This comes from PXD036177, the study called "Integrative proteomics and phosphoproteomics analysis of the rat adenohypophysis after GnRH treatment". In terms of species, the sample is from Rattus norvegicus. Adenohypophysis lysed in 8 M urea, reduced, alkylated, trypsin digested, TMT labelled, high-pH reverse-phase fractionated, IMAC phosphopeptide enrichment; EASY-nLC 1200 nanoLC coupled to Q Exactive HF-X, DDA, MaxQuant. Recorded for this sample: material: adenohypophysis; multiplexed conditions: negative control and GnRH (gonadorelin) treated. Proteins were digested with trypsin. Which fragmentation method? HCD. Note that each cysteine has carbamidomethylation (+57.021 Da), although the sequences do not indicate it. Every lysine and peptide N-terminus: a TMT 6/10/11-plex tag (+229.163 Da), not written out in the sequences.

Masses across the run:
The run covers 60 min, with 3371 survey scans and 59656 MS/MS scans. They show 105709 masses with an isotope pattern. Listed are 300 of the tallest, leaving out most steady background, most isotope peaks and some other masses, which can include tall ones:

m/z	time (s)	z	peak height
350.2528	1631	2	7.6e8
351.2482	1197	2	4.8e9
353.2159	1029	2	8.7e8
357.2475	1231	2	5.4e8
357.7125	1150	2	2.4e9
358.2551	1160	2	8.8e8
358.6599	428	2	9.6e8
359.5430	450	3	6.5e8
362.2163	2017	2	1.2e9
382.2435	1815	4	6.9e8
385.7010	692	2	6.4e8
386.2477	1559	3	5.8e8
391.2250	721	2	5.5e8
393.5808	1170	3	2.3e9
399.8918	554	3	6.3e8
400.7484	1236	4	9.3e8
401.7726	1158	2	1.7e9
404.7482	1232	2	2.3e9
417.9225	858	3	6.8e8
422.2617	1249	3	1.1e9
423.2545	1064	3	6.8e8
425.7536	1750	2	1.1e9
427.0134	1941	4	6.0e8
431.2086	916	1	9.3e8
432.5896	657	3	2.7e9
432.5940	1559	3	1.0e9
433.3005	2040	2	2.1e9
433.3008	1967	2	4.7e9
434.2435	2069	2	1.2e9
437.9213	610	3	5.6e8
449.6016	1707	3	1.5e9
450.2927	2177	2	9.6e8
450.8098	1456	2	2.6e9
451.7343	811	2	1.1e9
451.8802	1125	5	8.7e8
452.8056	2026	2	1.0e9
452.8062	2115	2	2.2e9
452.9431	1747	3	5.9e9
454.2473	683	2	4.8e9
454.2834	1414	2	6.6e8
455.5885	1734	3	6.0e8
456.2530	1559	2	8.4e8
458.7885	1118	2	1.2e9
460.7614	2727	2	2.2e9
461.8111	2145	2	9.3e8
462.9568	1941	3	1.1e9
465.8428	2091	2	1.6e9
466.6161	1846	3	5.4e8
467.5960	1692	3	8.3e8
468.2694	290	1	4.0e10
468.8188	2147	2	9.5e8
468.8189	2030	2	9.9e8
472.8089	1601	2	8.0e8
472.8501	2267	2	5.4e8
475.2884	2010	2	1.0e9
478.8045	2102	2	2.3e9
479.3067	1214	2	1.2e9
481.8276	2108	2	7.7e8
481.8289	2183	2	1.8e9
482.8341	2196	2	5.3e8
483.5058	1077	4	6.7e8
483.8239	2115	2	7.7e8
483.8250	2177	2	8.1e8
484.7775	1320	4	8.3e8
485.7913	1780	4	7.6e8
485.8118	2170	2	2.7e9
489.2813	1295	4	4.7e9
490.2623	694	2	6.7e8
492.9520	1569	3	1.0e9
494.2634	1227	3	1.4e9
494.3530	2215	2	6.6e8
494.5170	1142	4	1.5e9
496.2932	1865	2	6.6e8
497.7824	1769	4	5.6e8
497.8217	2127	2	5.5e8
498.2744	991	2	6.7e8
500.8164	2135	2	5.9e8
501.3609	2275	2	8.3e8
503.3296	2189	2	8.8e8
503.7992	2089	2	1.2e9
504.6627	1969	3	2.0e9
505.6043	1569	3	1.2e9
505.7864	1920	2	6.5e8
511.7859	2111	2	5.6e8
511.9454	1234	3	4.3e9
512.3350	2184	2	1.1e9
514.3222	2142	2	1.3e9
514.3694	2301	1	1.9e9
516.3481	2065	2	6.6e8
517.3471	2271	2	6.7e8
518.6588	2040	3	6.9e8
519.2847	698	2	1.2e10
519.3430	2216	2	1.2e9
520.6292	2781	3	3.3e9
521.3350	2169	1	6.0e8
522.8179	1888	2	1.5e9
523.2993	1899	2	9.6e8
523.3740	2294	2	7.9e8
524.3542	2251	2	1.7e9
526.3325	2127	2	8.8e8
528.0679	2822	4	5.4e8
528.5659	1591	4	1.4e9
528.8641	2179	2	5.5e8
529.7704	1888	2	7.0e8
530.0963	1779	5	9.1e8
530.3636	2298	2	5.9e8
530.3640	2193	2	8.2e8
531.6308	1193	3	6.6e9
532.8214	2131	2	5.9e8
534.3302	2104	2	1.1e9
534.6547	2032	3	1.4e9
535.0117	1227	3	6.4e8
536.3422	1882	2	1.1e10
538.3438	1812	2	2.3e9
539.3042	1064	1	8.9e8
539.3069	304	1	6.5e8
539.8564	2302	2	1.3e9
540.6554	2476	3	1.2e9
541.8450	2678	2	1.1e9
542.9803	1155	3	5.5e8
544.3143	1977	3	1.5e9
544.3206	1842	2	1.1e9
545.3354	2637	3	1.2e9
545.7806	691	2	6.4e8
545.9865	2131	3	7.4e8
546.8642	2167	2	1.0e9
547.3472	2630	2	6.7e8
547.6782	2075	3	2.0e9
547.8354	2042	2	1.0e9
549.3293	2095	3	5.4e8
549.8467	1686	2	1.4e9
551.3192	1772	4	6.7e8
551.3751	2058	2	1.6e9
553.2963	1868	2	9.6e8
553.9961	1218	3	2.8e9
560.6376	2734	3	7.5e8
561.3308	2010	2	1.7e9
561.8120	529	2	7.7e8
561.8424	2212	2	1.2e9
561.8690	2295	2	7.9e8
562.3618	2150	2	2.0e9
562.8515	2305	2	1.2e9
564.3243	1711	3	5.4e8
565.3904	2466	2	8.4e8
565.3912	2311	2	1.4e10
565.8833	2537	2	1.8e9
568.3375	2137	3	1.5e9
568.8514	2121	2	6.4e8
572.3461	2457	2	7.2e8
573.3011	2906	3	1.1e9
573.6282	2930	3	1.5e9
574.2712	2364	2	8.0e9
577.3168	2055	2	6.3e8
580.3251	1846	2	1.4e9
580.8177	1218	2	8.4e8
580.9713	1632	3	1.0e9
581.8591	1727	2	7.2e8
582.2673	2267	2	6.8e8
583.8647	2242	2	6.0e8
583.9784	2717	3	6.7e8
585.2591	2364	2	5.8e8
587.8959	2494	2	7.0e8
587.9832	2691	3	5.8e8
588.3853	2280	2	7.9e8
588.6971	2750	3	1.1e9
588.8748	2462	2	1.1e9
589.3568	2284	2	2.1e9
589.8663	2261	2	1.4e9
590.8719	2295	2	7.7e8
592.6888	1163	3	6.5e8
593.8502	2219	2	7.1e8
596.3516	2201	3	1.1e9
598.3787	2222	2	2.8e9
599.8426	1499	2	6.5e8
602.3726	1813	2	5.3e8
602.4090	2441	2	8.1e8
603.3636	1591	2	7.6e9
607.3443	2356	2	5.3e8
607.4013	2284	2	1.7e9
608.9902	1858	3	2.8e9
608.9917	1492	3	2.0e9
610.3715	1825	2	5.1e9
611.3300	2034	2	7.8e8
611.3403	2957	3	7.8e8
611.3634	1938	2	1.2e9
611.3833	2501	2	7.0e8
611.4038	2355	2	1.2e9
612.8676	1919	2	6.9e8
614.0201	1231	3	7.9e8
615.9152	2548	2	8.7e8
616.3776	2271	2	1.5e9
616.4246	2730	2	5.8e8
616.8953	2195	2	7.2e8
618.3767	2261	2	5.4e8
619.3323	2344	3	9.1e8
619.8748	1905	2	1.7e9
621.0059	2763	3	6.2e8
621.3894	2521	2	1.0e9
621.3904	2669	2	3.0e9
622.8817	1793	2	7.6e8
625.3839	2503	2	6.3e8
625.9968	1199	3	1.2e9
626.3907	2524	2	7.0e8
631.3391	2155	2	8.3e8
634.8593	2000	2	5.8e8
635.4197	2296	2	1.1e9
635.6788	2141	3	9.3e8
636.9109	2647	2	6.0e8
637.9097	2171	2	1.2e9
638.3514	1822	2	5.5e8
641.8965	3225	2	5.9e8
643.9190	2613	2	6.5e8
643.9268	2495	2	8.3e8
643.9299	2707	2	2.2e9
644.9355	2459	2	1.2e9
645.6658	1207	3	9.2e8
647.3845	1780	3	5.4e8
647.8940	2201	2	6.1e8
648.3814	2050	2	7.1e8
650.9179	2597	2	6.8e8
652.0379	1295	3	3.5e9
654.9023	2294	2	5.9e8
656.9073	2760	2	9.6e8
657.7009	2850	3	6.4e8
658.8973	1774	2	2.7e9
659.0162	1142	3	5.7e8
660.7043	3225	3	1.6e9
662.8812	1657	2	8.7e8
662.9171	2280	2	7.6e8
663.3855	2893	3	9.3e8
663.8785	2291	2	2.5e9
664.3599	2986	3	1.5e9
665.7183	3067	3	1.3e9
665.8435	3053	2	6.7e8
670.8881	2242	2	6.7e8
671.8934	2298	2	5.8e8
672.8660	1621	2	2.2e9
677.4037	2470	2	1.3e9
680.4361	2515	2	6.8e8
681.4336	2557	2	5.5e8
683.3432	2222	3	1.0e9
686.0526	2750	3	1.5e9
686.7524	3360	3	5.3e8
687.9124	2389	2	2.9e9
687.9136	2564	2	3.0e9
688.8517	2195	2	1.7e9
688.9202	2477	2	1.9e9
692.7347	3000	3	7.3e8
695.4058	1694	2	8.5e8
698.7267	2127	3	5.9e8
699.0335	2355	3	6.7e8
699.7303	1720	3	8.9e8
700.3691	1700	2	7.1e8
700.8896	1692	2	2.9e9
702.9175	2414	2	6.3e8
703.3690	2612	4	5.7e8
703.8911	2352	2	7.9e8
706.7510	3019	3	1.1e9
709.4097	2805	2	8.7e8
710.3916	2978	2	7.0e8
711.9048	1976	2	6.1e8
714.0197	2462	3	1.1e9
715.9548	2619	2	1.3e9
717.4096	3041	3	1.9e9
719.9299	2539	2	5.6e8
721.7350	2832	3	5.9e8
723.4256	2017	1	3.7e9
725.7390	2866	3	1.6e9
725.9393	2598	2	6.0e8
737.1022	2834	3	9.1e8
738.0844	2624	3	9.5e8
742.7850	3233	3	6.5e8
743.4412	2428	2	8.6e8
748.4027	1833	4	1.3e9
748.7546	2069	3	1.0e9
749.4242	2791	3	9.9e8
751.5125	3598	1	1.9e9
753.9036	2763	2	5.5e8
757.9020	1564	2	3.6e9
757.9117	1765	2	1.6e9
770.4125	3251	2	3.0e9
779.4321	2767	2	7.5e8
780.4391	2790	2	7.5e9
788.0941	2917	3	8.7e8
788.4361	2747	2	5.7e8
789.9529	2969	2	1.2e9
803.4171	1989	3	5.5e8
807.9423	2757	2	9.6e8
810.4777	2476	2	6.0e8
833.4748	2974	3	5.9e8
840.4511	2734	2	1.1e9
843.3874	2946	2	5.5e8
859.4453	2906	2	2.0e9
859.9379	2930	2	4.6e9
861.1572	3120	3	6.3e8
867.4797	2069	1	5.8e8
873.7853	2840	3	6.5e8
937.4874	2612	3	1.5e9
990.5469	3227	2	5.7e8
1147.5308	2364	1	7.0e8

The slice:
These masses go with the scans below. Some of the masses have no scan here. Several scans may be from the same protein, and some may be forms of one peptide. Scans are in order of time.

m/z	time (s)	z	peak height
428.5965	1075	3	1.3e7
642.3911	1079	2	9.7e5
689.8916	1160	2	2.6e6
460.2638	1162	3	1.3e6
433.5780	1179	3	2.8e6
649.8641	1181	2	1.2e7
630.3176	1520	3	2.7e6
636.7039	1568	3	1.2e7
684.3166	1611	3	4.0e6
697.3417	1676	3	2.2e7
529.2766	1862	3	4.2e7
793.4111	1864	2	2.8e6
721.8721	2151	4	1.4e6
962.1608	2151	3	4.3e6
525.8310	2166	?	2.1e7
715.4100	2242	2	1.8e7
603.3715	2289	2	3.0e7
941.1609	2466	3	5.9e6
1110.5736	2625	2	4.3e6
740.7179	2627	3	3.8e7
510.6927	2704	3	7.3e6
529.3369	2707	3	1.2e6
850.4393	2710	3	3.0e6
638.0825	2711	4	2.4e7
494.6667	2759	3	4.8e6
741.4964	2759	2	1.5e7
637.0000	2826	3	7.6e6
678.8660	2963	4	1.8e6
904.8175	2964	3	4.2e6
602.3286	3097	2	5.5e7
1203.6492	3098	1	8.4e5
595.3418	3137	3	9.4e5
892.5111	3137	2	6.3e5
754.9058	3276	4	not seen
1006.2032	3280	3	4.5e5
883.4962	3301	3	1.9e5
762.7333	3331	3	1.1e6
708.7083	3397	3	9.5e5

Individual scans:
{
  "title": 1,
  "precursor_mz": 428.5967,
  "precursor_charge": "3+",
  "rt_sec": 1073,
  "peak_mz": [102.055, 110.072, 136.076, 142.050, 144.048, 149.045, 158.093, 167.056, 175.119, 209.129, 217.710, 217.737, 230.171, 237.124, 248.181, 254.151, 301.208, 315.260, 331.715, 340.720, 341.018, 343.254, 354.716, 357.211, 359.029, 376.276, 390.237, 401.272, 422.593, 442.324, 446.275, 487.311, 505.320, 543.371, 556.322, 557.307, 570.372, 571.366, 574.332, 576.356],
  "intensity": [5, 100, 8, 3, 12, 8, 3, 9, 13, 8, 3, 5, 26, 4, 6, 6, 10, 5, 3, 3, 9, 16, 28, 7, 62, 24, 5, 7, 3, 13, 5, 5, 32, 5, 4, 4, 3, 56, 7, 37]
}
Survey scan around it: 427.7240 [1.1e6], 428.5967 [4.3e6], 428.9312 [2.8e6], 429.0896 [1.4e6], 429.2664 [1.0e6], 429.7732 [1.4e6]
Identified fragments: 376.28 -> y1, 505.32 -> y2, 576.36 -> y3, 357.21 -> y4++, 343.25 -> b1, 442.32 -> b2, 571.37 -> b3, 354.72 -> b4++, 390.24 -> b5++, 487.31 -> y2-H2O, 315.26 -> a1, 543.37 -> a3, 422.59 -> prec-H2O+++, 102.06 -> Imm-E, 110.07 -> Imm-H, 230.17 -> cleaved tag
Top hit: IVEHAEK
Conf.: firm, 99%

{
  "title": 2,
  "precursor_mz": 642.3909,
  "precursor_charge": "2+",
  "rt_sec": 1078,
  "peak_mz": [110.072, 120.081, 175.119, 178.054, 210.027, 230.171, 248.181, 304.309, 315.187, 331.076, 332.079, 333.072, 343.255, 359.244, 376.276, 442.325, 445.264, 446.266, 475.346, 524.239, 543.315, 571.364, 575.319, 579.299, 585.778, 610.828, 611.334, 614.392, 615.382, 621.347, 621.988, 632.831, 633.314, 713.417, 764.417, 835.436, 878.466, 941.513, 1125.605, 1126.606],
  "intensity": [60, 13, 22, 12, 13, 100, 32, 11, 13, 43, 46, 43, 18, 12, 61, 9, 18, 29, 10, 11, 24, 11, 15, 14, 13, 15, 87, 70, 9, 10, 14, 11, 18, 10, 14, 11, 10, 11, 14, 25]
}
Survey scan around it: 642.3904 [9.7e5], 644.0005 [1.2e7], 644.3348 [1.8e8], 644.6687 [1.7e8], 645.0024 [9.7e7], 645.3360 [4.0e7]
Same neutral mass as scan 1, at another charge and at about the same time. Recurring here: scan 1's b1, b2, b3 and y1.
Identified fragments: 376.28 -> y1, 713.42 -> y4, 941.51 -> y6, 343.26 -> b1, 442.33 -> b2, 571.36 -> b3, 359.24 -> y1-NH3, 110.07 -> Imm-H, 230.17 -> cleaved tag
Top hit: IVEHAEK
Conf.: good, 95%

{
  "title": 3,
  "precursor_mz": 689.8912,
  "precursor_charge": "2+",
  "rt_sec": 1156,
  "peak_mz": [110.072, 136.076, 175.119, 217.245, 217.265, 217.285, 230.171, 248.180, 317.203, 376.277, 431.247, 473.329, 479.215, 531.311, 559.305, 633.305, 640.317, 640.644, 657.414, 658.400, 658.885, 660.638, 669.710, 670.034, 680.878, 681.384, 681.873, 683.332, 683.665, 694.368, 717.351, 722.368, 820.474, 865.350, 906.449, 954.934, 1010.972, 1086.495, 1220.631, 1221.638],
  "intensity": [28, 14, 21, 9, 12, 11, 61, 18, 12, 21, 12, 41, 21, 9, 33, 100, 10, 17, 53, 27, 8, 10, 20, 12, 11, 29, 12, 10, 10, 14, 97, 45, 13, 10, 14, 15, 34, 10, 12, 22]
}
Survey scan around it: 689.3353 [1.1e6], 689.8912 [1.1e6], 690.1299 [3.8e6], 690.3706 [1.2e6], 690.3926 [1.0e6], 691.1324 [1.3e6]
Identified fragments: 376.28 -> y1, 473.33 -> y2, 657.41 -> y4, 820.47 -> y5, 317.20 -> b1, 431.25 -> b2, 559.31 -> b3, 722.37 -> b4, 906.45 -> b6, 531.31 -> a3, 694.37 -> a4, 681.38 -> prec-NH3++, 136.08 -> Imm-Y, 230.17 -> cleaved tag
Top hit: SNQYPSPK
Conf.: firm, 99%

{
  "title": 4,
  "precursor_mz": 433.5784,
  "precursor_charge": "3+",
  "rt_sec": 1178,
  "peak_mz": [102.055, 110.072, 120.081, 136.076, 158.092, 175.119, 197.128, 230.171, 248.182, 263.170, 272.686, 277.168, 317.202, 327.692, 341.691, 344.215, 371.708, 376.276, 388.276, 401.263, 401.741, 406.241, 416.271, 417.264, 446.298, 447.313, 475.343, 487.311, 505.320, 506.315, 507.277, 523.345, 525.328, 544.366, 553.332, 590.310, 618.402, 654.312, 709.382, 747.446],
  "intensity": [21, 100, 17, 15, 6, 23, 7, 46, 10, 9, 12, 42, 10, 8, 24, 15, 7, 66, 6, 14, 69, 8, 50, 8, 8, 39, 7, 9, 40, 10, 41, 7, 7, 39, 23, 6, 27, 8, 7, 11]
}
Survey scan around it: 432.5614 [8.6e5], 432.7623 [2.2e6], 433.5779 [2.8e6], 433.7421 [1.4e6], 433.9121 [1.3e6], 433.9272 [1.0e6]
Identified fragments: 376.28 -> y1, 447.31 -> y2, 544.37 -> y3, 272.69 -> y3++, 344.22 -> b1, 507.28 -> b2, 654.31 -> b3, 590.31 -> b3-CH4SO, 136.08 -> Imm-Y, 230.17 -> cleaved tag
Top hit: NYM[Oxidation]TPAK
Conf.: firm, 99%

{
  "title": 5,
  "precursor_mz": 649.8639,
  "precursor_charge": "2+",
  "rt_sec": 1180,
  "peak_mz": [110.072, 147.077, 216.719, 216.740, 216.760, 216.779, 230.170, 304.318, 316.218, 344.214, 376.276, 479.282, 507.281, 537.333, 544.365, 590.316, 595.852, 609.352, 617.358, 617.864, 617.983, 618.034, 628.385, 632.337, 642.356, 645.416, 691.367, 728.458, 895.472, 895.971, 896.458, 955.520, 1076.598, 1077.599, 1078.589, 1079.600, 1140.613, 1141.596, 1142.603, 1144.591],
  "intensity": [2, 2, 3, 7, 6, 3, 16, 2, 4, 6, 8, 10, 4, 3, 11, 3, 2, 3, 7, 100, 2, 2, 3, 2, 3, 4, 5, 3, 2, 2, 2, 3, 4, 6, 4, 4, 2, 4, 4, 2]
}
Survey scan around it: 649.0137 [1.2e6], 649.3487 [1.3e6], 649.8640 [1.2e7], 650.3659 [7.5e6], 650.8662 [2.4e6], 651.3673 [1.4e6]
The same neutral mass as scan 4, at another charge and at about the same time. Recurring here: that scan's b1, b2, y1 and y3.
Identified fragments: 376.28 -> y1, 544.37 -> y3, 645.42 -> y4, 955.52 -> y6, 344.21 -> b1, 507.28 -> b2, 628.39 -> y4-NH3, 590.32 -> b3-CH4SO, 691.37 -> b4-CH4SO, 316.22 -> a1, 479.28 -> a2, 617.86 -> prec-CH4SO++, 230.17 -> cleaved tag
Top hit: NYM[Oxidation]TPAK
Conf.: firm, 99%

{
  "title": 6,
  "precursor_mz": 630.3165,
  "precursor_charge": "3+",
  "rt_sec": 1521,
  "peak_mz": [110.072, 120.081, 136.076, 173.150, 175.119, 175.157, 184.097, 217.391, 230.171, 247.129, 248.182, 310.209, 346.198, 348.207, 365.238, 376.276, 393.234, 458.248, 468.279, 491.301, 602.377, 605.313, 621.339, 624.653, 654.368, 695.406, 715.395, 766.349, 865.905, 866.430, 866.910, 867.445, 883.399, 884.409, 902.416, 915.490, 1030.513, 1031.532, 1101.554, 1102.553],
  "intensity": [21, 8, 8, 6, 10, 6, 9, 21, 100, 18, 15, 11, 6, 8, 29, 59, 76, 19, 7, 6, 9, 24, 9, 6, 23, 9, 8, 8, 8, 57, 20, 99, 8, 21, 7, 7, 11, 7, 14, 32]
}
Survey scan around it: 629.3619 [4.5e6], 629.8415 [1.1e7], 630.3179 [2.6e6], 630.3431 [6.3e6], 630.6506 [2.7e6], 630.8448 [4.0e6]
Identified fragments: 376.28 -> y1, 310.21 -> y3++, 602.38 -> y3-NH3, 120.08 -> Imm-F, 230.17 -> cleaved tag
Top hit: NMETFCEESRK
Conf.: tentative, 60%
Runners-up: another sequence or form, tentative, 40%

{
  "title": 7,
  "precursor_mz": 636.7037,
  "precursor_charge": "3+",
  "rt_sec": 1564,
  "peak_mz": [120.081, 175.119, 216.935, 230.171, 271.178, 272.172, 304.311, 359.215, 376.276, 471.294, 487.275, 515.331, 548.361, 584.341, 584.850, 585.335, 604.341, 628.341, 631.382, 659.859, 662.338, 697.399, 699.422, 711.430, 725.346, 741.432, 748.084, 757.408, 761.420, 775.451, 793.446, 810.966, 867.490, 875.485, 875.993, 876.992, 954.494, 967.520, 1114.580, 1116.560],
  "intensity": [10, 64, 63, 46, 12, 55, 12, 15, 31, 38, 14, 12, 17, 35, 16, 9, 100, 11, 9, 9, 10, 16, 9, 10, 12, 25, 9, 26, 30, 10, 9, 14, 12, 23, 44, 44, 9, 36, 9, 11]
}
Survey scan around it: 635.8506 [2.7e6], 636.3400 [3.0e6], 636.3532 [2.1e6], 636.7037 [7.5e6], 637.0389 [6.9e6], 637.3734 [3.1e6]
Identified fragments: 175.12 -> y1, 515.33 -> y4, 741.43 -> y6, 967.52 -> y8, 711.43 -> y10++, 775.45 -> y12++, 359.22 -> b1, 487.28 -> b3, 471.29 -> b5++, 584.34 -> b7++, 697.40 -> b9++, 761.42 -> b10++, 810.97 -> b11++, 867.49 -> b12++, 271.18 -> y2-NH3, 230.17 -> cleaved tag
Top hit: EGAPKPEPEQVIR
Conf.: firm, 99%

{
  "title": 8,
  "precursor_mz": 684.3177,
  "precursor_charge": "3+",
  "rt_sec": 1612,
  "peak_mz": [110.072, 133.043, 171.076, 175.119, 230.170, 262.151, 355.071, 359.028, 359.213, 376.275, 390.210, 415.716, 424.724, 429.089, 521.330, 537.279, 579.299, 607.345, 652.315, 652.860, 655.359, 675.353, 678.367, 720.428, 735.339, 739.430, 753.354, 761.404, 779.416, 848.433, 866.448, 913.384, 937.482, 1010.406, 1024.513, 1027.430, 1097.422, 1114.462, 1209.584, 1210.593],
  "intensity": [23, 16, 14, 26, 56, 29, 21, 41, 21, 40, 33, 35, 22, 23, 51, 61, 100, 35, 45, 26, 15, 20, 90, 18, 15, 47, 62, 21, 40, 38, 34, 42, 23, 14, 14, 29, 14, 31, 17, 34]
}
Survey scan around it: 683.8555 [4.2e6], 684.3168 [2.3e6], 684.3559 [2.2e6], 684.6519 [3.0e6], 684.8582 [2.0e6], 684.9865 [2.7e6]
Identified fragments: 175.12 -> y1, 262.15 -> y2, 390.21 -> y3, 537.28 -> y4, 753.35 -> y6, 913.38 -> y7, 1027.43 -> y8, 1114.46 -> y9, 579.30 -> b3, 678.37 -> b4, 779.42 -> b5, 866.45 -> b6, 937.48 -> b7, 1024.51 -> b8, 735.34 -> y6-H2O, 1010.41 -> y8-NH3, 761.40 -> b5-H2O, 848.43 -> b6-H2O, 133.04 -> Imm-C(cam), 230.17 -> cleaved tag
Top hit: YGEVTSASNCTDFQSR
Conf.: firm, 99%

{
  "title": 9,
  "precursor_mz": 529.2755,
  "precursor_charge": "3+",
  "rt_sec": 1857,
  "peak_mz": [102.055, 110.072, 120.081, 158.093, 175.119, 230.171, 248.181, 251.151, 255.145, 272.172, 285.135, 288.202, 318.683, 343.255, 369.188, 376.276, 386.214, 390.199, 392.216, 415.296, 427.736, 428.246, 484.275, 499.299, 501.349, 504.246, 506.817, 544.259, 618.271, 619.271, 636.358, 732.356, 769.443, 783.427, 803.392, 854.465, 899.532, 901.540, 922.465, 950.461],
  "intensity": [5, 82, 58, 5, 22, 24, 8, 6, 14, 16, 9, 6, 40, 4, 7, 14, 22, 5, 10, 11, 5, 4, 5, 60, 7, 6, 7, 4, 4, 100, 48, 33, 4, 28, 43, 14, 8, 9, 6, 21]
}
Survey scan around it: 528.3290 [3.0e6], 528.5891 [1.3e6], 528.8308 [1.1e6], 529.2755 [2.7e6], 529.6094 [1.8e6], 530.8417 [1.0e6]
Identified fragments: 175.12 -> y1, 272.17 -> y2, 386.21 -> y3, 499.30 -> y4, 636.36 -> y5, 318.68 -> y5++, 783.43 -> y6, 392.22 -> y6++, 854.47 -> y7, 427.74 -> y7++, 484.28 -> y8++, 390.20 -> b1, 504.25 -> b3, 619.27 -> b4, 732.36 -> b5, 803.39 -> b6, 950.46 -> b7, 544.26 -> b8++, 158.09 -> y1-NH3, 255.15 -> y2-NH3, 369.19 -> y3-NH3, 922.47 -> a7, 251.15 -> internal HL, 285.14 -> internal FH, 110.07 -> Imm-H, 120.08 -> Imm-F, 230.17 -> cleaved tag
Top hit: CGGDIAFHLNPR
Conf.: firm, 99%

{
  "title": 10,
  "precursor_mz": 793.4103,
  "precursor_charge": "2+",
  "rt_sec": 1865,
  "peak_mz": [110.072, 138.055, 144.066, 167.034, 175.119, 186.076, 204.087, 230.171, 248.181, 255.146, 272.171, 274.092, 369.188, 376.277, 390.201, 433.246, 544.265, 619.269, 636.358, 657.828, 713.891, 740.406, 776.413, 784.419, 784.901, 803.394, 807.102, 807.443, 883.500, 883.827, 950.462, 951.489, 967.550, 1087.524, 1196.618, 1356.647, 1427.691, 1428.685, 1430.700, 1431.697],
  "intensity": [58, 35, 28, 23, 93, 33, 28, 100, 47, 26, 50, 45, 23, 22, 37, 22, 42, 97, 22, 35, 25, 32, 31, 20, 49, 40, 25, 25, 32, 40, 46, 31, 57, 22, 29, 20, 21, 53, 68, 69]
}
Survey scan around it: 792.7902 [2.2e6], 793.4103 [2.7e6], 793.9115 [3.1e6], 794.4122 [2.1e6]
Same neutral mass as scan 9, in a different charge state and at about the same time. The peaks in common include that scan's b1, b4, b6, b7, b8++, y1, y2 and y5.
Identified fragments: 175.12 -> y1, 272.17 -> y2, 636.36 -> y5, 967.55 -> y8, 1196.62 -> y11, 390.20 -> b1, 619.27 -> b4, 803.39 -> b6, 950.46 -> b7, 1087.52 -> b8, 544.27 -> b8++, 657.83 -> b10++, 255.15 -> y2-NH3, 369.19 -> y3-NH3, 784.90 -> prec-NH3++, 110.07 -> Imm-H, 230.17 -> cleaved tag
Top hit: CGGDIAFHLNPR
Conf.: firm, 99%

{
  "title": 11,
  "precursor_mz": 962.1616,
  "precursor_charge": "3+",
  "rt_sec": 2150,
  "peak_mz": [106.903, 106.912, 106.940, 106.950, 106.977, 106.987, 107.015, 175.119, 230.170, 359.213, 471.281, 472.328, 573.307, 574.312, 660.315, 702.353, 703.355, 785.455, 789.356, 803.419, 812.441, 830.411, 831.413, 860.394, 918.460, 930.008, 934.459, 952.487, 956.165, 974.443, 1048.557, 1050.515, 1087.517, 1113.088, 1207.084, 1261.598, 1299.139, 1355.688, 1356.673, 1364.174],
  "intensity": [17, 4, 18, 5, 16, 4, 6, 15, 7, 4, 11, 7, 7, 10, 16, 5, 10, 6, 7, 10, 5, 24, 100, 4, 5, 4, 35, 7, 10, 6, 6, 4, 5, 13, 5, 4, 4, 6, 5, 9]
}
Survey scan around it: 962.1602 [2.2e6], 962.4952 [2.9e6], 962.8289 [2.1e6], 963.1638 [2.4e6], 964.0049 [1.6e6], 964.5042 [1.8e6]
Identified fragments: 175.12 -> y1, 472.33 -> y4, 785.46 -> y7, 471.28 -> y8++, 812.44 -> y16++, 1048.56 -> y22++, 1113.09 -> y23++, 660.32 -> b6, 789.36 -> b7, 860.39 -> b8, 974.44 -> b10, 1087.52 -> b11, 1261.60 -> b13, 1050.52 -> b22++, 1207.08 -> b25++, 1299.14 -> b27++, 1355.69 -> b28++, 956.17 -> prec-H2O+++, 230.17 -> cleaved tag
Top hit: GGSGGDEAGGISSPGGIASAERPSEALLR
Conf.: good, 90%

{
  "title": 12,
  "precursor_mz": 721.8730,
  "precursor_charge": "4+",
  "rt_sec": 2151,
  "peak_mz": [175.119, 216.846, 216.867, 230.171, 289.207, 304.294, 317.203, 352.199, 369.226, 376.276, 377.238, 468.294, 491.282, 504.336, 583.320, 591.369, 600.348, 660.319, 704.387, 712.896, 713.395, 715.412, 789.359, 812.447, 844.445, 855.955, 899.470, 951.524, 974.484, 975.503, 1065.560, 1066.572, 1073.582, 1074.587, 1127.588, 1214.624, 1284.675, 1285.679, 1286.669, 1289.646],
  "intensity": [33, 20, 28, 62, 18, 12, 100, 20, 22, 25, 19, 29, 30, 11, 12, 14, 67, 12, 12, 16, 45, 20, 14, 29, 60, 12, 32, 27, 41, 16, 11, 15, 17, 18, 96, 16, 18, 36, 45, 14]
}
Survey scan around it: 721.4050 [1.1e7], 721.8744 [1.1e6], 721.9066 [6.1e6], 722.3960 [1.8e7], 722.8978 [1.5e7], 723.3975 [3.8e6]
The same neutral mass as scan 11, at another charge and at about the same time. Shared peaks include that scan's b6, b7, y1 and y16++.
Identified fragments: 175.12 -> y1, 812.45 -> y16++, 855.96 -> y17++, 899.47 -> y18++, 660.32 -> b6, 789.36 -> b7, 230.17 -> cleaved tag
Top hit: GGSGGDEAGGISSPGGIASAERPSEALLR
Conf.: tentative, 60%
Runners-up: another sequence or form, tentative, 40%
Probably co-isolated: FNPVTGEVPPR, 2+, precursor 721.41. Ions: 369.23 -> y3, 468.29 -> y4, 491.28 -> b2, 951.52 -> y9, 1073.58 -> b8

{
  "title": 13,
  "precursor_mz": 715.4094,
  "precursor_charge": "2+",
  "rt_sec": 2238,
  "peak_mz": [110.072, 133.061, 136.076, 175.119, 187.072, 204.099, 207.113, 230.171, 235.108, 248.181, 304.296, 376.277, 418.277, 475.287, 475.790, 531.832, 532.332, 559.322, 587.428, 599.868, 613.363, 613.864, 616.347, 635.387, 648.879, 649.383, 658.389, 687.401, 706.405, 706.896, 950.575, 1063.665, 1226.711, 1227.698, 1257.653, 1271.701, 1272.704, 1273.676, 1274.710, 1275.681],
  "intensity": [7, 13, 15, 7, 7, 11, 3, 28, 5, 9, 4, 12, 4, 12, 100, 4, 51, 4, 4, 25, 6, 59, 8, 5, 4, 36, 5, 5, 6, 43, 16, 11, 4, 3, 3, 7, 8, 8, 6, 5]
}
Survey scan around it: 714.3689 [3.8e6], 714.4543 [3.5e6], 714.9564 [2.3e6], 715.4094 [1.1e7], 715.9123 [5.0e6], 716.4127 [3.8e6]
Identified fragments: 133.06 -> y1, 204.10 -> y2, 587.43 -> b1, 950.58 -> b4, 475.79 -> b4++, 1063.67 -> b5, 532.33 -> b5++, 1226.71 -> b6, 613.86 -> b6++, 649.38 -> b7++, 187.07 -> y2-NH3, 706.41 -> prec-H2O++, 706.90 -> prec-NH3++, 207.11 -> internal YA-CO, 235.11 -> internal YA, 136.08 -> Imm-Y, 230.17 -> cleaved tag
Top hit: KTFDLYAN
Conf.: firm, 98%

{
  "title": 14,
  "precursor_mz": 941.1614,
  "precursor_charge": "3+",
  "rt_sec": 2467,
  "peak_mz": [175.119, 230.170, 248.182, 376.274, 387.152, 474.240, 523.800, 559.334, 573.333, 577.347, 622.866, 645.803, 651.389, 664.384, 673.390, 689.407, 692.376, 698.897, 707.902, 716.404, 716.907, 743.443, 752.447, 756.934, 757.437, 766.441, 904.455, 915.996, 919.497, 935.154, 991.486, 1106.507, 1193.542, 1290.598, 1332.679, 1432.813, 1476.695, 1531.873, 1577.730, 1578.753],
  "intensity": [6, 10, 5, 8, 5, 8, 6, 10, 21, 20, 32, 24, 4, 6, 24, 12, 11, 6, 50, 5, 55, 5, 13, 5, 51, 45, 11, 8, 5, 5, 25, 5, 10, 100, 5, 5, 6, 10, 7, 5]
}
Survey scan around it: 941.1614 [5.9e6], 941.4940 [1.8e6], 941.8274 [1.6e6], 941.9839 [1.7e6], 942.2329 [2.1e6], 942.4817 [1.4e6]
Identified fragments: 175.12 -> y1, 577.35 -> y5, 692.38 -> y6, 904.46 -> y8, 991.49 -> y9, 1106.51 -> y10, 1193.54 -> y11, 1290.60 -> y12, 645.80 -> y12++, 1476.70 -> y14, 474.24 -> b2, 523.80 -> b6++, 573.33 -> b7++, 622.87 -> b8++, 673.39 -> b9++, 1432.81 -> b10, 716.91 -> b10++, 1531.87 -> b11, 766.44 -> b11++, 916.00 -> b14++, 664.38 -> b9-H2O++, 707.90 -> b10-H2O++, 757.44 -> b11-H2O++, 935.15 -> prec-H2O+++, 387.15 -> internal PSDS, 230.17 -> cleaved tag
Top hit: EDKGTGVVTSVPSDSPDDFAALR
Conf.: firm, 99%

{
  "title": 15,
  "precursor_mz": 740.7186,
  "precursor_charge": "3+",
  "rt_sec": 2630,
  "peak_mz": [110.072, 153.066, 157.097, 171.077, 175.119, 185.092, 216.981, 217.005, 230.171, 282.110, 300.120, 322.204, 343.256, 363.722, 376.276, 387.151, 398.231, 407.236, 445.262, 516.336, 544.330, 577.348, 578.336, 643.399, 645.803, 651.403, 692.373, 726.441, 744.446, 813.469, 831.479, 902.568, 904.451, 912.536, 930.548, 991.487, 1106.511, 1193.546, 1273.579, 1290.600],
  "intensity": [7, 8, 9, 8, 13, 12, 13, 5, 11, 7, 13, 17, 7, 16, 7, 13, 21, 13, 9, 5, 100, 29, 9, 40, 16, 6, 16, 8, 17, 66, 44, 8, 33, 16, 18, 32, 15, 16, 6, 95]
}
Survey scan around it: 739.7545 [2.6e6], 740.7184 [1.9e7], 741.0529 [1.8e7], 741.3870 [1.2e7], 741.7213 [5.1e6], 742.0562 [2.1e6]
Compared with scan 14, the neutral mass is about 601.33 Da lighter. Shared peaks include scan 14's y5, y6, y8, y9, y10, y11, y12 and y12++. Shifted by that mass: scan 14's b10 to 831.48 (b7 here), b11 to 930.55 (b8 here).
Identified fragments: 175.12 -> y1, 577.35 -> y5, 692.37 -> y6, 904.45 -> y8, 991.49 -> y9, 1106.51 -> y10, 1193.55 -> y11, 1290.60 -> y12, 645.80 -> y12++, 445.26 -> b3, 544.33 -> b4, 643.40 -> b5, 744.45 -> b6, 831.48 -> b7, 930.55 -> b8, 1273.58 -> y12-NH3, 726.44 -> b6-H2O, 813.47 -> b7-H2O, 912.54 -> b8-H2O, 516.34 -> a4, 157.10 -> internal GV, 185.09 -> internal PS, 282.11 -> internal PSD-H2O, 300.12 -> internal PSD, 387.15 -> internal PSDS, 230.17 -> cleaved tag
Top hit: GTGVVTSVPSDSPDDFAALR
Conf.: firm, 99%

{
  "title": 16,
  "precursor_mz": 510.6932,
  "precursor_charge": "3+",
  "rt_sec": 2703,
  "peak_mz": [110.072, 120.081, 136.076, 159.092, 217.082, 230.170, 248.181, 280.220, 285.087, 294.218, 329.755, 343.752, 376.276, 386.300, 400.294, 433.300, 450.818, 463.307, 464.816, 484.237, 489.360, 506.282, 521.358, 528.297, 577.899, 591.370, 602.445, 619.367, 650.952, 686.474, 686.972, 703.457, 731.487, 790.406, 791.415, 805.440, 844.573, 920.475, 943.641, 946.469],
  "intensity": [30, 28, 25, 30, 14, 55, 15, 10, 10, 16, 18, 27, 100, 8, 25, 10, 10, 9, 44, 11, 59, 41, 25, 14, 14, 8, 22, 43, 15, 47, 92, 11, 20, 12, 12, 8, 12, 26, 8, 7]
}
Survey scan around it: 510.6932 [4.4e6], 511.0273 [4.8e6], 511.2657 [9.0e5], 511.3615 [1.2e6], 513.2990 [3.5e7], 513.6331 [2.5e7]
Identified fragments: 376.28 -> y1, 489.36 -> y2, 602.45 -> y3, 731.49 -> y4, 844.57 -> y5, 943.64 -> y6, 294.22 -> b1++, 343.75 -> b2++, 400.29 -> b3++, 464.82 -> b4++, 521.36 -> b5++, 577.90 -> b6++, 230.17 -> cleaved tag
Top hit: KVLELLK
Conf.: firm, 99%

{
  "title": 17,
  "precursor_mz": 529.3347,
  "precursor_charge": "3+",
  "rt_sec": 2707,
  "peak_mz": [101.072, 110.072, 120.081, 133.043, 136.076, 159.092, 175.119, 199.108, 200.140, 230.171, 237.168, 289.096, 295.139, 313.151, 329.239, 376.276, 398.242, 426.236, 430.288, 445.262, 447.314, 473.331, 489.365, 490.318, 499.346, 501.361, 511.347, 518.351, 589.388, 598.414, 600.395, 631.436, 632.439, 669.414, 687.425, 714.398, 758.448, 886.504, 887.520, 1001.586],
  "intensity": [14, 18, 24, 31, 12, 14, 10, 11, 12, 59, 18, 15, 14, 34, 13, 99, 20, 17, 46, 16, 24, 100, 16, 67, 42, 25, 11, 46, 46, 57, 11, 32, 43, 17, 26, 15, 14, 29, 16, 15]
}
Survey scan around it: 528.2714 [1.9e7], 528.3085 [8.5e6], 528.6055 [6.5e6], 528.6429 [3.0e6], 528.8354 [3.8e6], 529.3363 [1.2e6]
Identified fragments: 376.28 -> y1, 489.37 -> y2, 329.24 -> b1, 598.41 -> b3, 159.09 -> Imm-W, 230.17 -> cleaved tag
Top hit: VLRSWEPIK
Conf.: speculative, 25%
Runners-up: another sequence or form, fair, 75%

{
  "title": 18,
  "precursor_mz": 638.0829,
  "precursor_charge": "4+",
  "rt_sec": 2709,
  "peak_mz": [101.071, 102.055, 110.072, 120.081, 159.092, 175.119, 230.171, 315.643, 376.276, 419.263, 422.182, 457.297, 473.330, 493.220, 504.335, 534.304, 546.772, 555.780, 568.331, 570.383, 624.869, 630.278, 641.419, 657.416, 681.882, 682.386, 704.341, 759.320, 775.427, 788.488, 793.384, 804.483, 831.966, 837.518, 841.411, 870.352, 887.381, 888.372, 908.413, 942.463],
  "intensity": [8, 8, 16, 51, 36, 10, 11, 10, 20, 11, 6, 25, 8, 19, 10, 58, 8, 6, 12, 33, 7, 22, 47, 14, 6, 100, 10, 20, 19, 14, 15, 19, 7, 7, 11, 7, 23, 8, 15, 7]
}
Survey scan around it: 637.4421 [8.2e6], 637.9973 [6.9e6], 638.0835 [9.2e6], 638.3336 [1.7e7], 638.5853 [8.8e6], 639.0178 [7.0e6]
Identified fragments: 175.12 -> y1, 422.18 -> y3, 493.22 -> y4, 630.28 -> y5, 315.64 -> y5++, 759.32 -> y6, 887.38 -> y7, 568.33 -> b6++, 624.87 -> b7++, 682.39 -> b8++, 775.43 -> b9++, 831.97 -> b10++, 870.35 -> y7-NH3, 101.07 -> Imm-Q, 102.06 -> Imm-E, 110.07 -> Imm-H, 120.08 -> Imm-F, 159.09 -> Imm-W, 230.17 -> cleaved tag
Top hit: KNFEASLDWLQEHACSR
Conf.: firm, 99%
Probably co-isolated: NLIAFSEDGSDPYVR, 3+, precursor 637.99. Ions: 457.30 -> b2, 534.30 -> y4, 570.38 -> b3, 641.42 -> b4, 788.49 -> b5, 793.38 -> y7, 908.41 -> y8

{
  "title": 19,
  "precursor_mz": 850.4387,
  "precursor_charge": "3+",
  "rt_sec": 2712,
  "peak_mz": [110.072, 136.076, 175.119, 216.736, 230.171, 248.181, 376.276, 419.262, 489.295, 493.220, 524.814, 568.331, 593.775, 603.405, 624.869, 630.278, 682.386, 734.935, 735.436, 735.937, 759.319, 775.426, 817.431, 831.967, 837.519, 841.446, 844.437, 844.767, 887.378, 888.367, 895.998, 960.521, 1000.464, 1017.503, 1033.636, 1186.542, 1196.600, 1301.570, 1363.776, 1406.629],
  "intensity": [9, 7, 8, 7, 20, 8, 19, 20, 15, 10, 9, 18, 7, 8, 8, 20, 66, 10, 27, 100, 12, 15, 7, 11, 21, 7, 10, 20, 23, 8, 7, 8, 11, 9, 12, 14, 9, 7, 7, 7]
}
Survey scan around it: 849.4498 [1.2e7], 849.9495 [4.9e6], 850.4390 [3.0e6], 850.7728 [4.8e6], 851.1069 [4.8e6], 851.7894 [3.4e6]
The same neutral mass as scan 18, in a different charge state and at about the same time. The peaks in common include that scan's b8++, b9++, b10++, y1, y4, y5, y6 and y7.
Identified fragments: 175.12 -> y1, 493.22 -> y4, 630.28 -> y5, 759.32 -> y6, 887.38 -> y7, 1000.46 -> y8, 1186.54 -> y9, 593.78 -> y9++, 1301.57 -> y10, 489.30 -> b4++, 524.81 -> b5++, 568.33 -> b6++, 624.87 -> b7++, 682.39 -> b8++, 775.43 -> b9++, 831.97 -> b10++, 896.00 -> b11++, 960.52 -> b12++, 844.44 -> prec-H2O+++, 844.77 -> prec-NH3+++, 110.07 -> Imm-H, 230.17 -> cleaved tag
Top hit: KNFEASLDWLQEHACSR
Conf.: firm, 99%

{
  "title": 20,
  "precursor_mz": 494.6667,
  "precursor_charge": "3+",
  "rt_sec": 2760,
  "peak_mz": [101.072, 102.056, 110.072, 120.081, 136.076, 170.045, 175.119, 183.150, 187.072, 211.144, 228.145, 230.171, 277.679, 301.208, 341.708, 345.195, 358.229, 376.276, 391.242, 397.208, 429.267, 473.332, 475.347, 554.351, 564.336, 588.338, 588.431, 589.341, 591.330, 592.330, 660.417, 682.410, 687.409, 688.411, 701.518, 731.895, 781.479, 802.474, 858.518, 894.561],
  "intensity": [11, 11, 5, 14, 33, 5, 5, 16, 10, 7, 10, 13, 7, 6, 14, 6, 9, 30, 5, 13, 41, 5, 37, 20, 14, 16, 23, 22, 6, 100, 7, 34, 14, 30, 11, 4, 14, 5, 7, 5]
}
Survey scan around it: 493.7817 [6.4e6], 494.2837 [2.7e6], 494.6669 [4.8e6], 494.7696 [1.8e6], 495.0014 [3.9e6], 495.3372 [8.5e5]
Identified fragments: 376.28 -> y1, 475.35 -> y2, 588.43 -> y3, 701.52 -> y4, 301.21 -> b1, 358.23 -> b2, 554.35 -> b4, 682.41 -> b5, 781.48 -> b6, 894.56 -> b7, 101.07 -> Imm-Q, 230.17 -> cleaved tag
Top hit: AGPVQVLIVK
Conf.: firm, 99%

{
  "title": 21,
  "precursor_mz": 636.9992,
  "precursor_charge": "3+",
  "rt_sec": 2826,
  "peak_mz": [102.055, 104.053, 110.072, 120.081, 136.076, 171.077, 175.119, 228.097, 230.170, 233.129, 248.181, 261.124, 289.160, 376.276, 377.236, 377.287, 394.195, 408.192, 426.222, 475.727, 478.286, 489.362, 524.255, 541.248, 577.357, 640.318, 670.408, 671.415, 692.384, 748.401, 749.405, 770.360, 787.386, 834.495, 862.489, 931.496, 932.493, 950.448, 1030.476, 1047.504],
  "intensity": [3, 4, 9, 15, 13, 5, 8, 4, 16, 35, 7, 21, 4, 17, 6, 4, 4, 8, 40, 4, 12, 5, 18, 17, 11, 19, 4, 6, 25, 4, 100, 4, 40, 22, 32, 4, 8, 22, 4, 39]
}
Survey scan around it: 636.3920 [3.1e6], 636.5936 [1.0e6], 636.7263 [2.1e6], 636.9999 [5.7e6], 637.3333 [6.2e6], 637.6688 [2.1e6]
Identified fragments: 175.12 -> y1, 289.16 -> y2, 426.22 -> y3, 541.25 -> y4, 640.32 -> y5, 787.39 -> y6, 394.20 -> y6++, 950.45 -> y7, 475.73 -> y7++, 1047.50 -> y8, 524.26 -> y8++, 377.24 -> b1, 478.29 -> b2, 577.36 -> b3, 692.38 -> b4, 749.41 -> b5, 862.49 -> b6, 770.36 -> y6-NH3, 1030.48 -> y8-NH3, 834.50 -> a6, 233.13 -> internal PY-CO, 261.12 -> internal PY, 408.19 -> internal PYF, 110.07 -> Imm-H, 120.08 -> Imm-F, 136.08 -> Imm-Y, 230.17 -> cleaved tag
Top hit: FTVDGIPYFVDHNR
Conf.: firm, 99%

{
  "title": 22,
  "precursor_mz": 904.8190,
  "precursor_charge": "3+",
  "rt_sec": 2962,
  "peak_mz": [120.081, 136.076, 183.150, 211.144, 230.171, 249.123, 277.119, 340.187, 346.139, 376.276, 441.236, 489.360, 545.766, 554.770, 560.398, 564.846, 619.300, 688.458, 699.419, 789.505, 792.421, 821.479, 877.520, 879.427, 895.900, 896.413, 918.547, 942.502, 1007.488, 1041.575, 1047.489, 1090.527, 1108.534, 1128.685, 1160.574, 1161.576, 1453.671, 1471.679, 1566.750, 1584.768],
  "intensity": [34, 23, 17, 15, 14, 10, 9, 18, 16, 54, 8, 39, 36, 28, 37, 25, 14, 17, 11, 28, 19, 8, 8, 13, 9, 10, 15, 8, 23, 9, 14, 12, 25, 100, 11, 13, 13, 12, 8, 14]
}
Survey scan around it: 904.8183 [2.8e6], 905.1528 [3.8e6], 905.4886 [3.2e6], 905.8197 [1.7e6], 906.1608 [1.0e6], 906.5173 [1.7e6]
Identified fragments: 376.28 -> y1, 489.36 -> y2, 560.40 -> y3, 688.46 -> y4, 789.51 -> y5, 918.55 -> y6, 1128.69 -> y8, 564.85 -> y8++, 879.43 -> b6, 1007.49 -> b7, 1108.53 -> b8, 1471.68 -> b11, 1584.77 -> b12, 1090.53 -> b8-H2O, 1453.67 -> b11-H2O, 1566.75 -> b12-H2O, 183.15 -> internal LP-CO, 211.14 -> internal LP, 249.12 -> internal TF, 277.12 -> internal FE, 340.19 -> internal PLE, 441.24 -> internal PLET, 120.08 -> Imm-F, 230.17 -> cleaved tag
Top hit: LMCTGSQTFESLPLETQALK
Conf.: firm, 99%

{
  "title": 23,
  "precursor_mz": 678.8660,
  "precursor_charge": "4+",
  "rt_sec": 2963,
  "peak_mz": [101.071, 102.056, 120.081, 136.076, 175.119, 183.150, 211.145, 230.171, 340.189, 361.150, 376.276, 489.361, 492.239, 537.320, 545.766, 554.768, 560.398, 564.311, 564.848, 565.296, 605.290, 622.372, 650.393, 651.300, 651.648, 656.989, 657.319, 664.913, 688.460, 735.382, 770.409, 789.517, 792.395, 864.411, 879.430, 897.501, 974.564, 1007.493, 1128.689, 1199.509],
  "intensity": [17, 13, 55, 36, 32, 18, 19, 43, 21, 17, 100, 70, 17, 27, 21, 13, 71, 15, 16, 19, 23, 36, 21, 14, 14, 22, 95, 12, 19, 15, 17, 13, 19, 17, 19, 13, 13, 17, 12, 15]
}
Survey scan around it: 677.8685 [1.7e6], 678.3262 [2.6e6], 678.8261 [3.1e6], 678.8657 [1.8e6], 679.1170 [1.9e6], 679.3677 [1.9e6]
Same neutral mass as scan 22, at another charge and at about the same time. Shared peaks include scan 22's b7, y1, y2, y3, y4, y5, y8 and y8++.
Identified fragments: 376.28 -> y1, 489.36 -> y2, 560.40 -> y3, 688.46 -> y4, 789.52 -> y5, 1128.69 -> y8, 564.85 -> y8++, 664.91 -> y10++, 735.38 -> b4, 792.40 -> b5, 879.43 -> b6, 1007.49 -> b7, 183.15 -> internal LP-CO, 211.15 -> internal LP, 340.19 -> internal PLE, 101.07 -> Imm-Q, 102.06 -> Imm-E, 120.08 -> Imm-F, 230.17 -> cleaved tag
Top hit: LMCTGSQTFESLPLETQALK
Conf.: firm, 99%

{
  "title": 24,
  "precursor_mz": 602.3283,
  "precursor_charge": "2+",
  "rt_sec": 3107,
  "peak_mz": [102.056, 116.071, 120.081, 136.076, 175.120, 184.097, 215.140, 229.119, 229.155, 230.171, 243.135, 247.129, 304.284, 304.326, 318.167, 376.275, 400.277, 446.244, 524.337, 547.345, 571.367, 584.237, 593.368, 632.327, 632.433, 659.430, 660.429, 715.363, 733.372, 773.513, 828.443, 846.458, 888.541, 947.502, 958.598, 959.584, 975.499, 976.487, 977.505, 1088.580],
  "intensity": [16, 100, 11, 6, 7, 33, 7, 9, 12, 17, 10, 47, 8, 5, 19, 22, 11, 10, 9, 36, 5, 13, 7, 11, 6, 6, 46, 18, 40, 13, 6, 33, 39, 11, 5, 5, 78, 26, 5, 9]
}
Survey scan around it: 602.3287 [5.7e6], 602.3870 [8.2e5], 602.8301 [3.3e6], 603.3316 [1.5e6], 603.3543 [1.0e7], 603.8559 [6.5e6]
Identified fragments: 116.07 -> y1, 229.16 -> y2, 446.24 -> b2, 632.33 -> b3, 733.37 -> b4, 846.46 -> b5, 975.50 -> b6, 1088.58 -> b7, 715.36 -> b4-H2O, 828.44 -> b5-H2O, 947.50 -> a6, 215.14 -> internal TL, 243.14 -> internal LE, 102.06 -> Imm-E, 230.17 -> cleaved tag
Top hit: SEWTLELP
Conf.: firm, 99%

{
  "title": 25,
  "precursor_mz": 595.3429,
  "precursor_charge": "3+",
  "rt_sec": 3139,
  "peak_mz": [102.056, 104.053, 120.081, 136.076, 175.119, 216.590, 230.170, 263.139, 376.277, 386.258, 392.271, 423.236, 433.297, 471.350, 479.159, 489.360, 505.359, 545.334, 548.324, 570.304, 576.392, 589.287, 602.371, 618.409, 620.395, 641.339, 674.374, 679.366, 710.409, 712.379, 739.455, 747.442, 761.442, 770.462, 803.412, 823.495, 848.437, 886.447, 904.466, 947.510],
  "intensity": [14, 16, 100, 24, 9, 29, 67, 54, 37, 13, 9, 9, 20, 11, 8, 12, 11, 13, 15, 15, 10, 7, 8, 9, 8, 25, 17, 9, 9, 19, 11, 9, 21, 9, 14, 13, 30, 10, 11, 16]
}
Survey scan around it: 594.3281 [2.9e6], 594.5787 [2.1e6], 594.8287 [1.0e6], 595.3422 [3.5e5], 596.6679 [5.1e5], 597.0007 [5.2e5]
Identified fragments: 263.14 -> y2, 620.40 -> y3, 545.33 -> b3, 674.37 -> b4, 803.41 -> b5, 904.47 -> b6, 761.44 -> b9++, 712.38 -> y10-H2O++, 886.45 -> b6-H2O, 102.06 -> Imm-E, 104.05 -> Imm-M, 120.08 -> Imm-F, 230.17 -> cleaved tag
Top hit: LAMEETFLKPF
Conf.: firm, 99%

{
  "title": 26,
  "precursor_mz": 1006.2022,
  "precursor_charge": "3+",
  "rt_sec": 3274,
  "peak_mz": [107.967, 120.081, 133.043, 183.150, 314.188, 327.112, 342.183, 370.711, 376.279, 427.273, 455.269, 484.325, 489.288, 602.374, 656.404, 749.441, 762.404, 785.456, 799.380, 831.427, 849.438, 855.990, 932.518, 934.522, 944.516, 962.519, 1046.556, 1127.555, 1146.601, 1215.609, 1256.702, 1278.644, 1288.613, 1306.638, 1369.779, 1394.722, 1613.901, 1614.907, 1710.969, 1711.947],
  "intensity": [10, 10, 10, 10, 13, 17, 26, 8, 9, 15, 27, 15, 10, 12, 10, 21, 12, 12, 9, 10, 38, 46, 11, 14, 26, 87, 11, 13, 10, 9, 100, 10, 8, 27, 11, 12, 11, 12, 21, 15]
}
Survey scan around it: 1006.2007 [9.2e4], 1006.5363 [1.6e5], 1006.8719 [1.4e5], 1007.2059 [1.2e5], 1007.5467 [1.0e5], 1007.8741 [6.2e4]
Identified fragments: 484.33 -> y4, 656.40 -> y6, 785.46 -> y7, 932.52 -> y8, 1046.56 -> y9, 1256.70 -> y11, 1369.78 -> y12, 1613.90 -> y14, 1710.97 -> y15, 855.99 -> y15++, 489.29 -> b3, 602.37 -> b4, 762.40 -> b5, 849.44 -> b6, 962.52 -> b7, 1146.60 -> b9, 1306.64 -> b10, 831.43 -> b6-H2O, 944.52 -> b7-H2O, 1288.61 -> b10-H2O, 934.52 -> a7, 1278.64 -> a10, 342.18 -> internal PPF, 455.27 -> internal PPFI, 120.08 -> Imm-F, 133.04 -> Imm-C(cam), 1614.91 -> y14 13C
Top hit: SATLCSLPSCPPFIPLNFEATPIVR
Conf.: firm, 99%

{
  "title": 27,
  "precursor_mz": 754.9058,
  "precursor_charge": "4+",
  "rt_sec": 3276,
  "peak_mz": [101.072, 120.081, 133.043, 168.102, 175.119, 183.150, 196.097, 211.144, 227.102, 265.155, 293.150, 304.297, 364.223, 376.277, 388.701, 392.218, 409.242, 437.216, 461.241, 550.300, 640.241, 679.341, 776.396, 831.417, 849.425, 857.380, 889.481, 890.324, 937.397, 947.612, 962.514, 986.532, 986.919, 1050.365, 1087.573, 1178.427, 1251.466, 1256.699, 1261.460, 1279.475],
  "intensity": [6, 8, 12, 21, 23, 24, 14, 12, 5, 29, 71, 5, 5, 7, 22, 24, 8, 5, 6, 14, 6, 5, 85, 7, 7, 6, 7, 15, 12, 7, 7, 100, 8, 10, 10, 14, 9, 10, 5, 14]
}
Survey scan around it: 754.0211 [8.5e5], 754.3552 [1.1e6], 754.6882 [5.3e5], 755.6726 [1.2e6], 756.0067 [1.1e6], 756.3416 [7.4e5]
Same neutral mass as scan 26, at another charge and at about the same time. Recurring here: that scan's b6, b7 and y11.
Identified fragments: 175.12 -> y1, 1256.70 -> y11, 849.43 -> b6, 962.51 -> b7, 831.42 -> b6-H2O, 120.08 -> Imm-F, 133.04 -> Imm-C(cam)
Top hit: SATLCSLPSCPPFIPLNFEATPIVR
Conf.: tentative, 60%
Runners-up: another sequence or form, tentative, 40%

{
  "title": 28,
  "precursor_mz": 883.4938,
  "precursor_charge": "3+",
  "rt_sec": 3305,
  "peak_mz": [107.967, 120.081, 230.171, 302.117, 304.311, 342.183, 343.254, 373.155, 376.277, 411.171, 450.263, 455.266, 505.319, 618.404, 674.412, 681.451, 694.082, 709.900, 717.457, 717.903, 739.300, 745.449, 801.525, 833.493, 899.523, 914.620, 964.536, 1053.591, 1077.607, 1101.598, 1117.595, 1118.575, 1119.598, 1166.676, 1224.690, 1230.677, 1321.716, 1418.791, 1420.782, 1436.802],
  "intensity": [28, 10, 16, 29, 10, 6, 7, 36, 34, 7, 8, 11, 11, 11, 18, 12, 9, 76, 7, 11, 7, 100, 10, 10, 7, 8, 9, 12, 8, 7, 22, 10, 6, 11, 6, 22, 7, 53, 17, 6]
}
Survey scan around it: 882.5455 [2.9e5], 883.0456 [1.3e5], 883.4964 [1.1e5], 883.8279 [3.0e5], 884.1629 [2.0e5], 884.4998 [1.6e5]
Identified fragments: 376.28 -> y1, 505.32 -> y2, 618.40 -> y3, 833.49 -> y5, 964.54 -> y6, 1077.61 -> y7, 1224.69 -> y8, 1418.79 -> y10, 709.90 -> y10++, 343.25 -> b1, 674.41 -> b4, 745.45 -> b5, 899.52 -> b7, 1117.60 -> b9, 1230.68 -> b10, 681.45 -> b5-CH4SO, 1053.59 -> b9-CH4SO, 1166.68 -> b10-CH4SO, 717.46 -> a5, 302.12 -> internal PGM[Oxidation], 342.18 -> internal PPF, 373.16 -> internal APGM[Oxidation], 455.27 -> internal IPPF, 120.08 -> Imm-F, 230.17 -> cleaved tag
Top hit: ILM[Oxidation]AAPGM[Oxidation]AIPPFIMNTLEK
Conf.: firm, 99%

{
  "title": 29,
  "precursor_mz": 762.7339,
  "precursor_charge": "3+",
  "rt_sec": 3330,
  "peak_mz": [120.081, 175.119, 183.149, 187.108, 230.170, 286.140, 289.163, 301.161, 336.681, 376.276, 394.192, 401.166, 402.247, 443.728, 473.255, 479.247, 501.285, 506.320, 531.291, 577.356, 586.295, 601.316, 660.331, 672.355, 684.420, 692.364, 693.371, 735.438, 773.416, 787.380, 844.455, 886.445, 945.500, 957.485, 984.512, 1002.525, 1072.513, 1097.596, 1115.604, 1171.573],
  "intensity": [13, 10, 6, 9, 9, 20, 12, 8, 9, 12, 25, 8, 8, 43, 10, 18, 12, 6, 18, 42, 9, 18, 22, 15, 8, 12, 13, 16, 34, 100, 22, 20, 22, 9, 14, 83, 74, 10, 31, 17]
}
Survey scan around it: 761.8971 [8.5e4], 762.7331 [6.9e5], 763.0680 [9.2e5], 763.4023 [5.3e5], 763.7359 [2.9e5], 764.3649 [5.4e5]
Identified fragments: 175.12 -> y1, 289.16 -> y2, 402.25 -> y3, 531.29 -> y4, 660.33 -> y5, 773.42 -> y6, 844.46 -> y7, 945.50 -> y8, 1002.53 -> y9, 1115.60 -> y10, 473.26 -> b3, 601.32 -> b4, 672.36 -> b5, 787.38 -> b6, 886.45 -> b7, 957.49 -> b8, 1072.51 -> b9, 1171.57 -> b10, 984.51 -> y9-H2O, 1097.60 -> y10-H2O, 692.36 -> y13-NH3++, 286.14 -> internal ADV, 401.17 -> internal DVAD, 230.17 -> cleaved tag
Top hit: GADQADVADVLGTALEELNR
Conf.: firm, 99%

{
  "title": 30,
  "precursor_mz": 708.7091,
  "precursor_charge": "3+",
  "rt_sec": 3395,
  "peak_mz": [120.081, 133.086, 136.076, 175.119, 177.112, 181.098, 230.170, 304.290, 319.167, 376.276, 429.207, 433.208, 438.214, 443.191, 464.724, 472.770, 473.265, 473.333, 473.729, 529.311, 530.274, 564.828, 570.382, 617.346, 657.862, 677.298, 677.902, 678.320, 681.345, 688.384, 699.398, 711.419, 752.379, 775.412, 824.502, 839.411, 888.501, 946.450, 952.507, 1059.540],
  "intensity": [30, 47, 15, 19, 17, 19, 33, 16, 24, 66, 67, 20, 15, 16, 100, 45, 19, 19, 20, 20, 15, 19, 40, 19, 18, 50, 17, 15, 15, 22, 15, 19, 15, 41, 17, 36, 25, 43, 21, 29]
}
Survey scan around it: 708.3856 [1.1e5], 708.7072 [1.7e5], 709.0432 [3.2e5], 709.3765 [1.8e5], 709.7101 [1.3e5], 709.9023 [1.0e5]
Identified fragments: 175.12 -> y1, 681.35 -> y5, 752.38 -> y6, 839.41 -> y7, 952.51 -> y8, 946.45 -> b7, 1059.54 -> b8, 230.17 -> cleaved tag
Top hit: DM[Oxidation]ANPTALLLSAVMM[Dioxidation]LR
Conf.: speculative, 25%
Runners-up: DM[Oxidation]ANPTALLLSAVM[Dioxidation]MLR, speculative, 15%; another sequence or form, tentative, 60%
The doubt is over which residue is modified.

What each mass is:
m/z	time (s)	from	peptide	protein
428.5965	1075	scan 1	IVEHAEK	Efl1
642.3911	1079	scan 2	IVEHAEK	Efl1
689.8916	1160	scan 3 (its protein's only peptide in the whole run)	SNQYPSPK	Suco (rests on one peptide)
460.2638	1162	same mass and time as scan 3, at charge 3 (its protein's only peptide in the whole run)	SNQYPSPK	Suco (rests on one peptide)
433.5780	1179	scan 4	NYM[Oxidation]TPAK	Lars1
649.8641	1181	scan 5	NYM[Oxidation]TPAK	Lars1
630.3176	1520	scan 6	NMETFCEESRK (uncertain)	Lars1, if the peptide is right
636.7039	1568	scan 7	EGAPKPEPEQVIR	Dtx2
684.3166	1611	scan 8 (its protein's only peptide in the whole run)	YGEVTSASNCTDFQSR	Sars2 (rests on one peptide)
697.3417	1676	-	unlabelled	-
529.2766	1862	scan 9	CGGDIAFHLNPR	Lgals5 (or a close relative)
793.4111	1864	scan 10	CGGDIAFHLNPR	Lgals5 (or a close relative)
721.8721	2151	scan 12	GGSGGDEAGGISSPGGIASAERPSEALLR (uncertain)	Akap17a, if the peptide is right
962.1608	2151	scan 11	GGSGGDEAGGISSPGGIASAERPSEALLR	Akap17a
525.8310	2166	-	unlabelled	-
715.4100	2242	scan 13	KTFDLYAN	Idh3a
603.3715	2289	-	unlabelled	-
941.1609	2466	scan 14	EDKGTGVVTSVPSDSPDDFAALR	Lars1
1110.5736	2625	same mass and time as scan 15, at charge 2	GTGVVTSVPSDSPDDFAALR	Lars1
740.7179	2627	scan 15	GTGVVTSVPSDSPDDFAALR	Lars1
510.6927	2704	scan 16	KVLELLK	Dtx2
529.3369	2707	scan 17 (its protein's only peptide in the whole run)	VLRSWEPIK (only a guess)	Ppargc1b, if the peptide is right (rests on one peptide)
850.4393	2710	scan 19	KNFEASLDWLQEHACSR	Lars1
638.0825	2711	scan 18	KNFEASLDWLQEHACSR	Lars1
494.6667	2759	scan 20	AGPVQVLIVK	Atl1
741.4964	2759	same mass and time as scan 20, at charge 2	AGPVQVLIVK	Atl1
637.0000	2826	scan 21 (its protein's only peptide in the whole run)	FTVDGIPYFVDHNR	Itch (rests on one peptide)
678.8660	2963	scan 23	LMCTGSQTFESLPLETQALK	Efl1
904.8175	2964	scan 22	LMCTGSQTFESLPLETQALK	Efl1
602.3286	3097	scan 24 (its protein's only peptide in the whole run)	SEWTLELP	Bcat1 (rests on one peptide)
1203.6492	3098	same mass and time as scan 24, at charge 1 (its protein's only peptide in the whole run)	SEWTLELP	Bcat1 (rests on one peptide)
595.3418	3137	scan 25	LAMEETFLKPF	Atl1
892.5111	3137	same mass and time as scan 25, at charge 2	LAMEETFLKPF	Atl1
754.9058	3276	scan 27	SATLCSLPSCPPFIPLNFEATPIVR (uncertain)	Efl1, if the peptide is right
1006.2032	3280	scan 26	SATLCSLPSCPPFIPLNFEATPIVR	Efl1
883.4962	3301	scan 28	ILM[Oxidation]AAPGM[Oxidation]AIPPFIMNTLEK	Sfxn1
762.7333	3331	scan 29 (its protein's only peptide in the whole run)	GADQADVADVLGTALEELNR	Chpf (rests on one peptide)
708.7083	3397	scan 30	DM[Oxidation]ANPTALLLSAVMM[Dioxidation]LR (only a guess)	Idh3a, if the peptide is right

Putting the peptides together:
- Scans 1, 2, 22, 23 and 26: 3 peptides of Elongation factor-like GTPase 1 (Efl1, A6JCK4). These scans cover residues 377-396, 595-619 and 1113-1119 of its 1127 residues. Scan 27 may belong here too.
- Scans 4, 5, 14, 15, 18 and 19: 4 peptides of Leucine--tRNA ligase, cytoplasmic (Lars1, Q5PPJ6). These scans cover residues 384-406, 561-577 and 917-923 of its 1178 residues. Scan 6 may belong here too.
- Scans 7 and 16: 2 peptides of E3 ubiquitin-protein ligase (Dtx2, A6J094). These scans cover residues 383-395 and 544-550 of its 619 residues.
- Scans 20 and 25: 2 peptides of Atlastin-1 (Atl1, Q6PST4). These scans cover residues 32-41 and 199-209 of its 558 residues.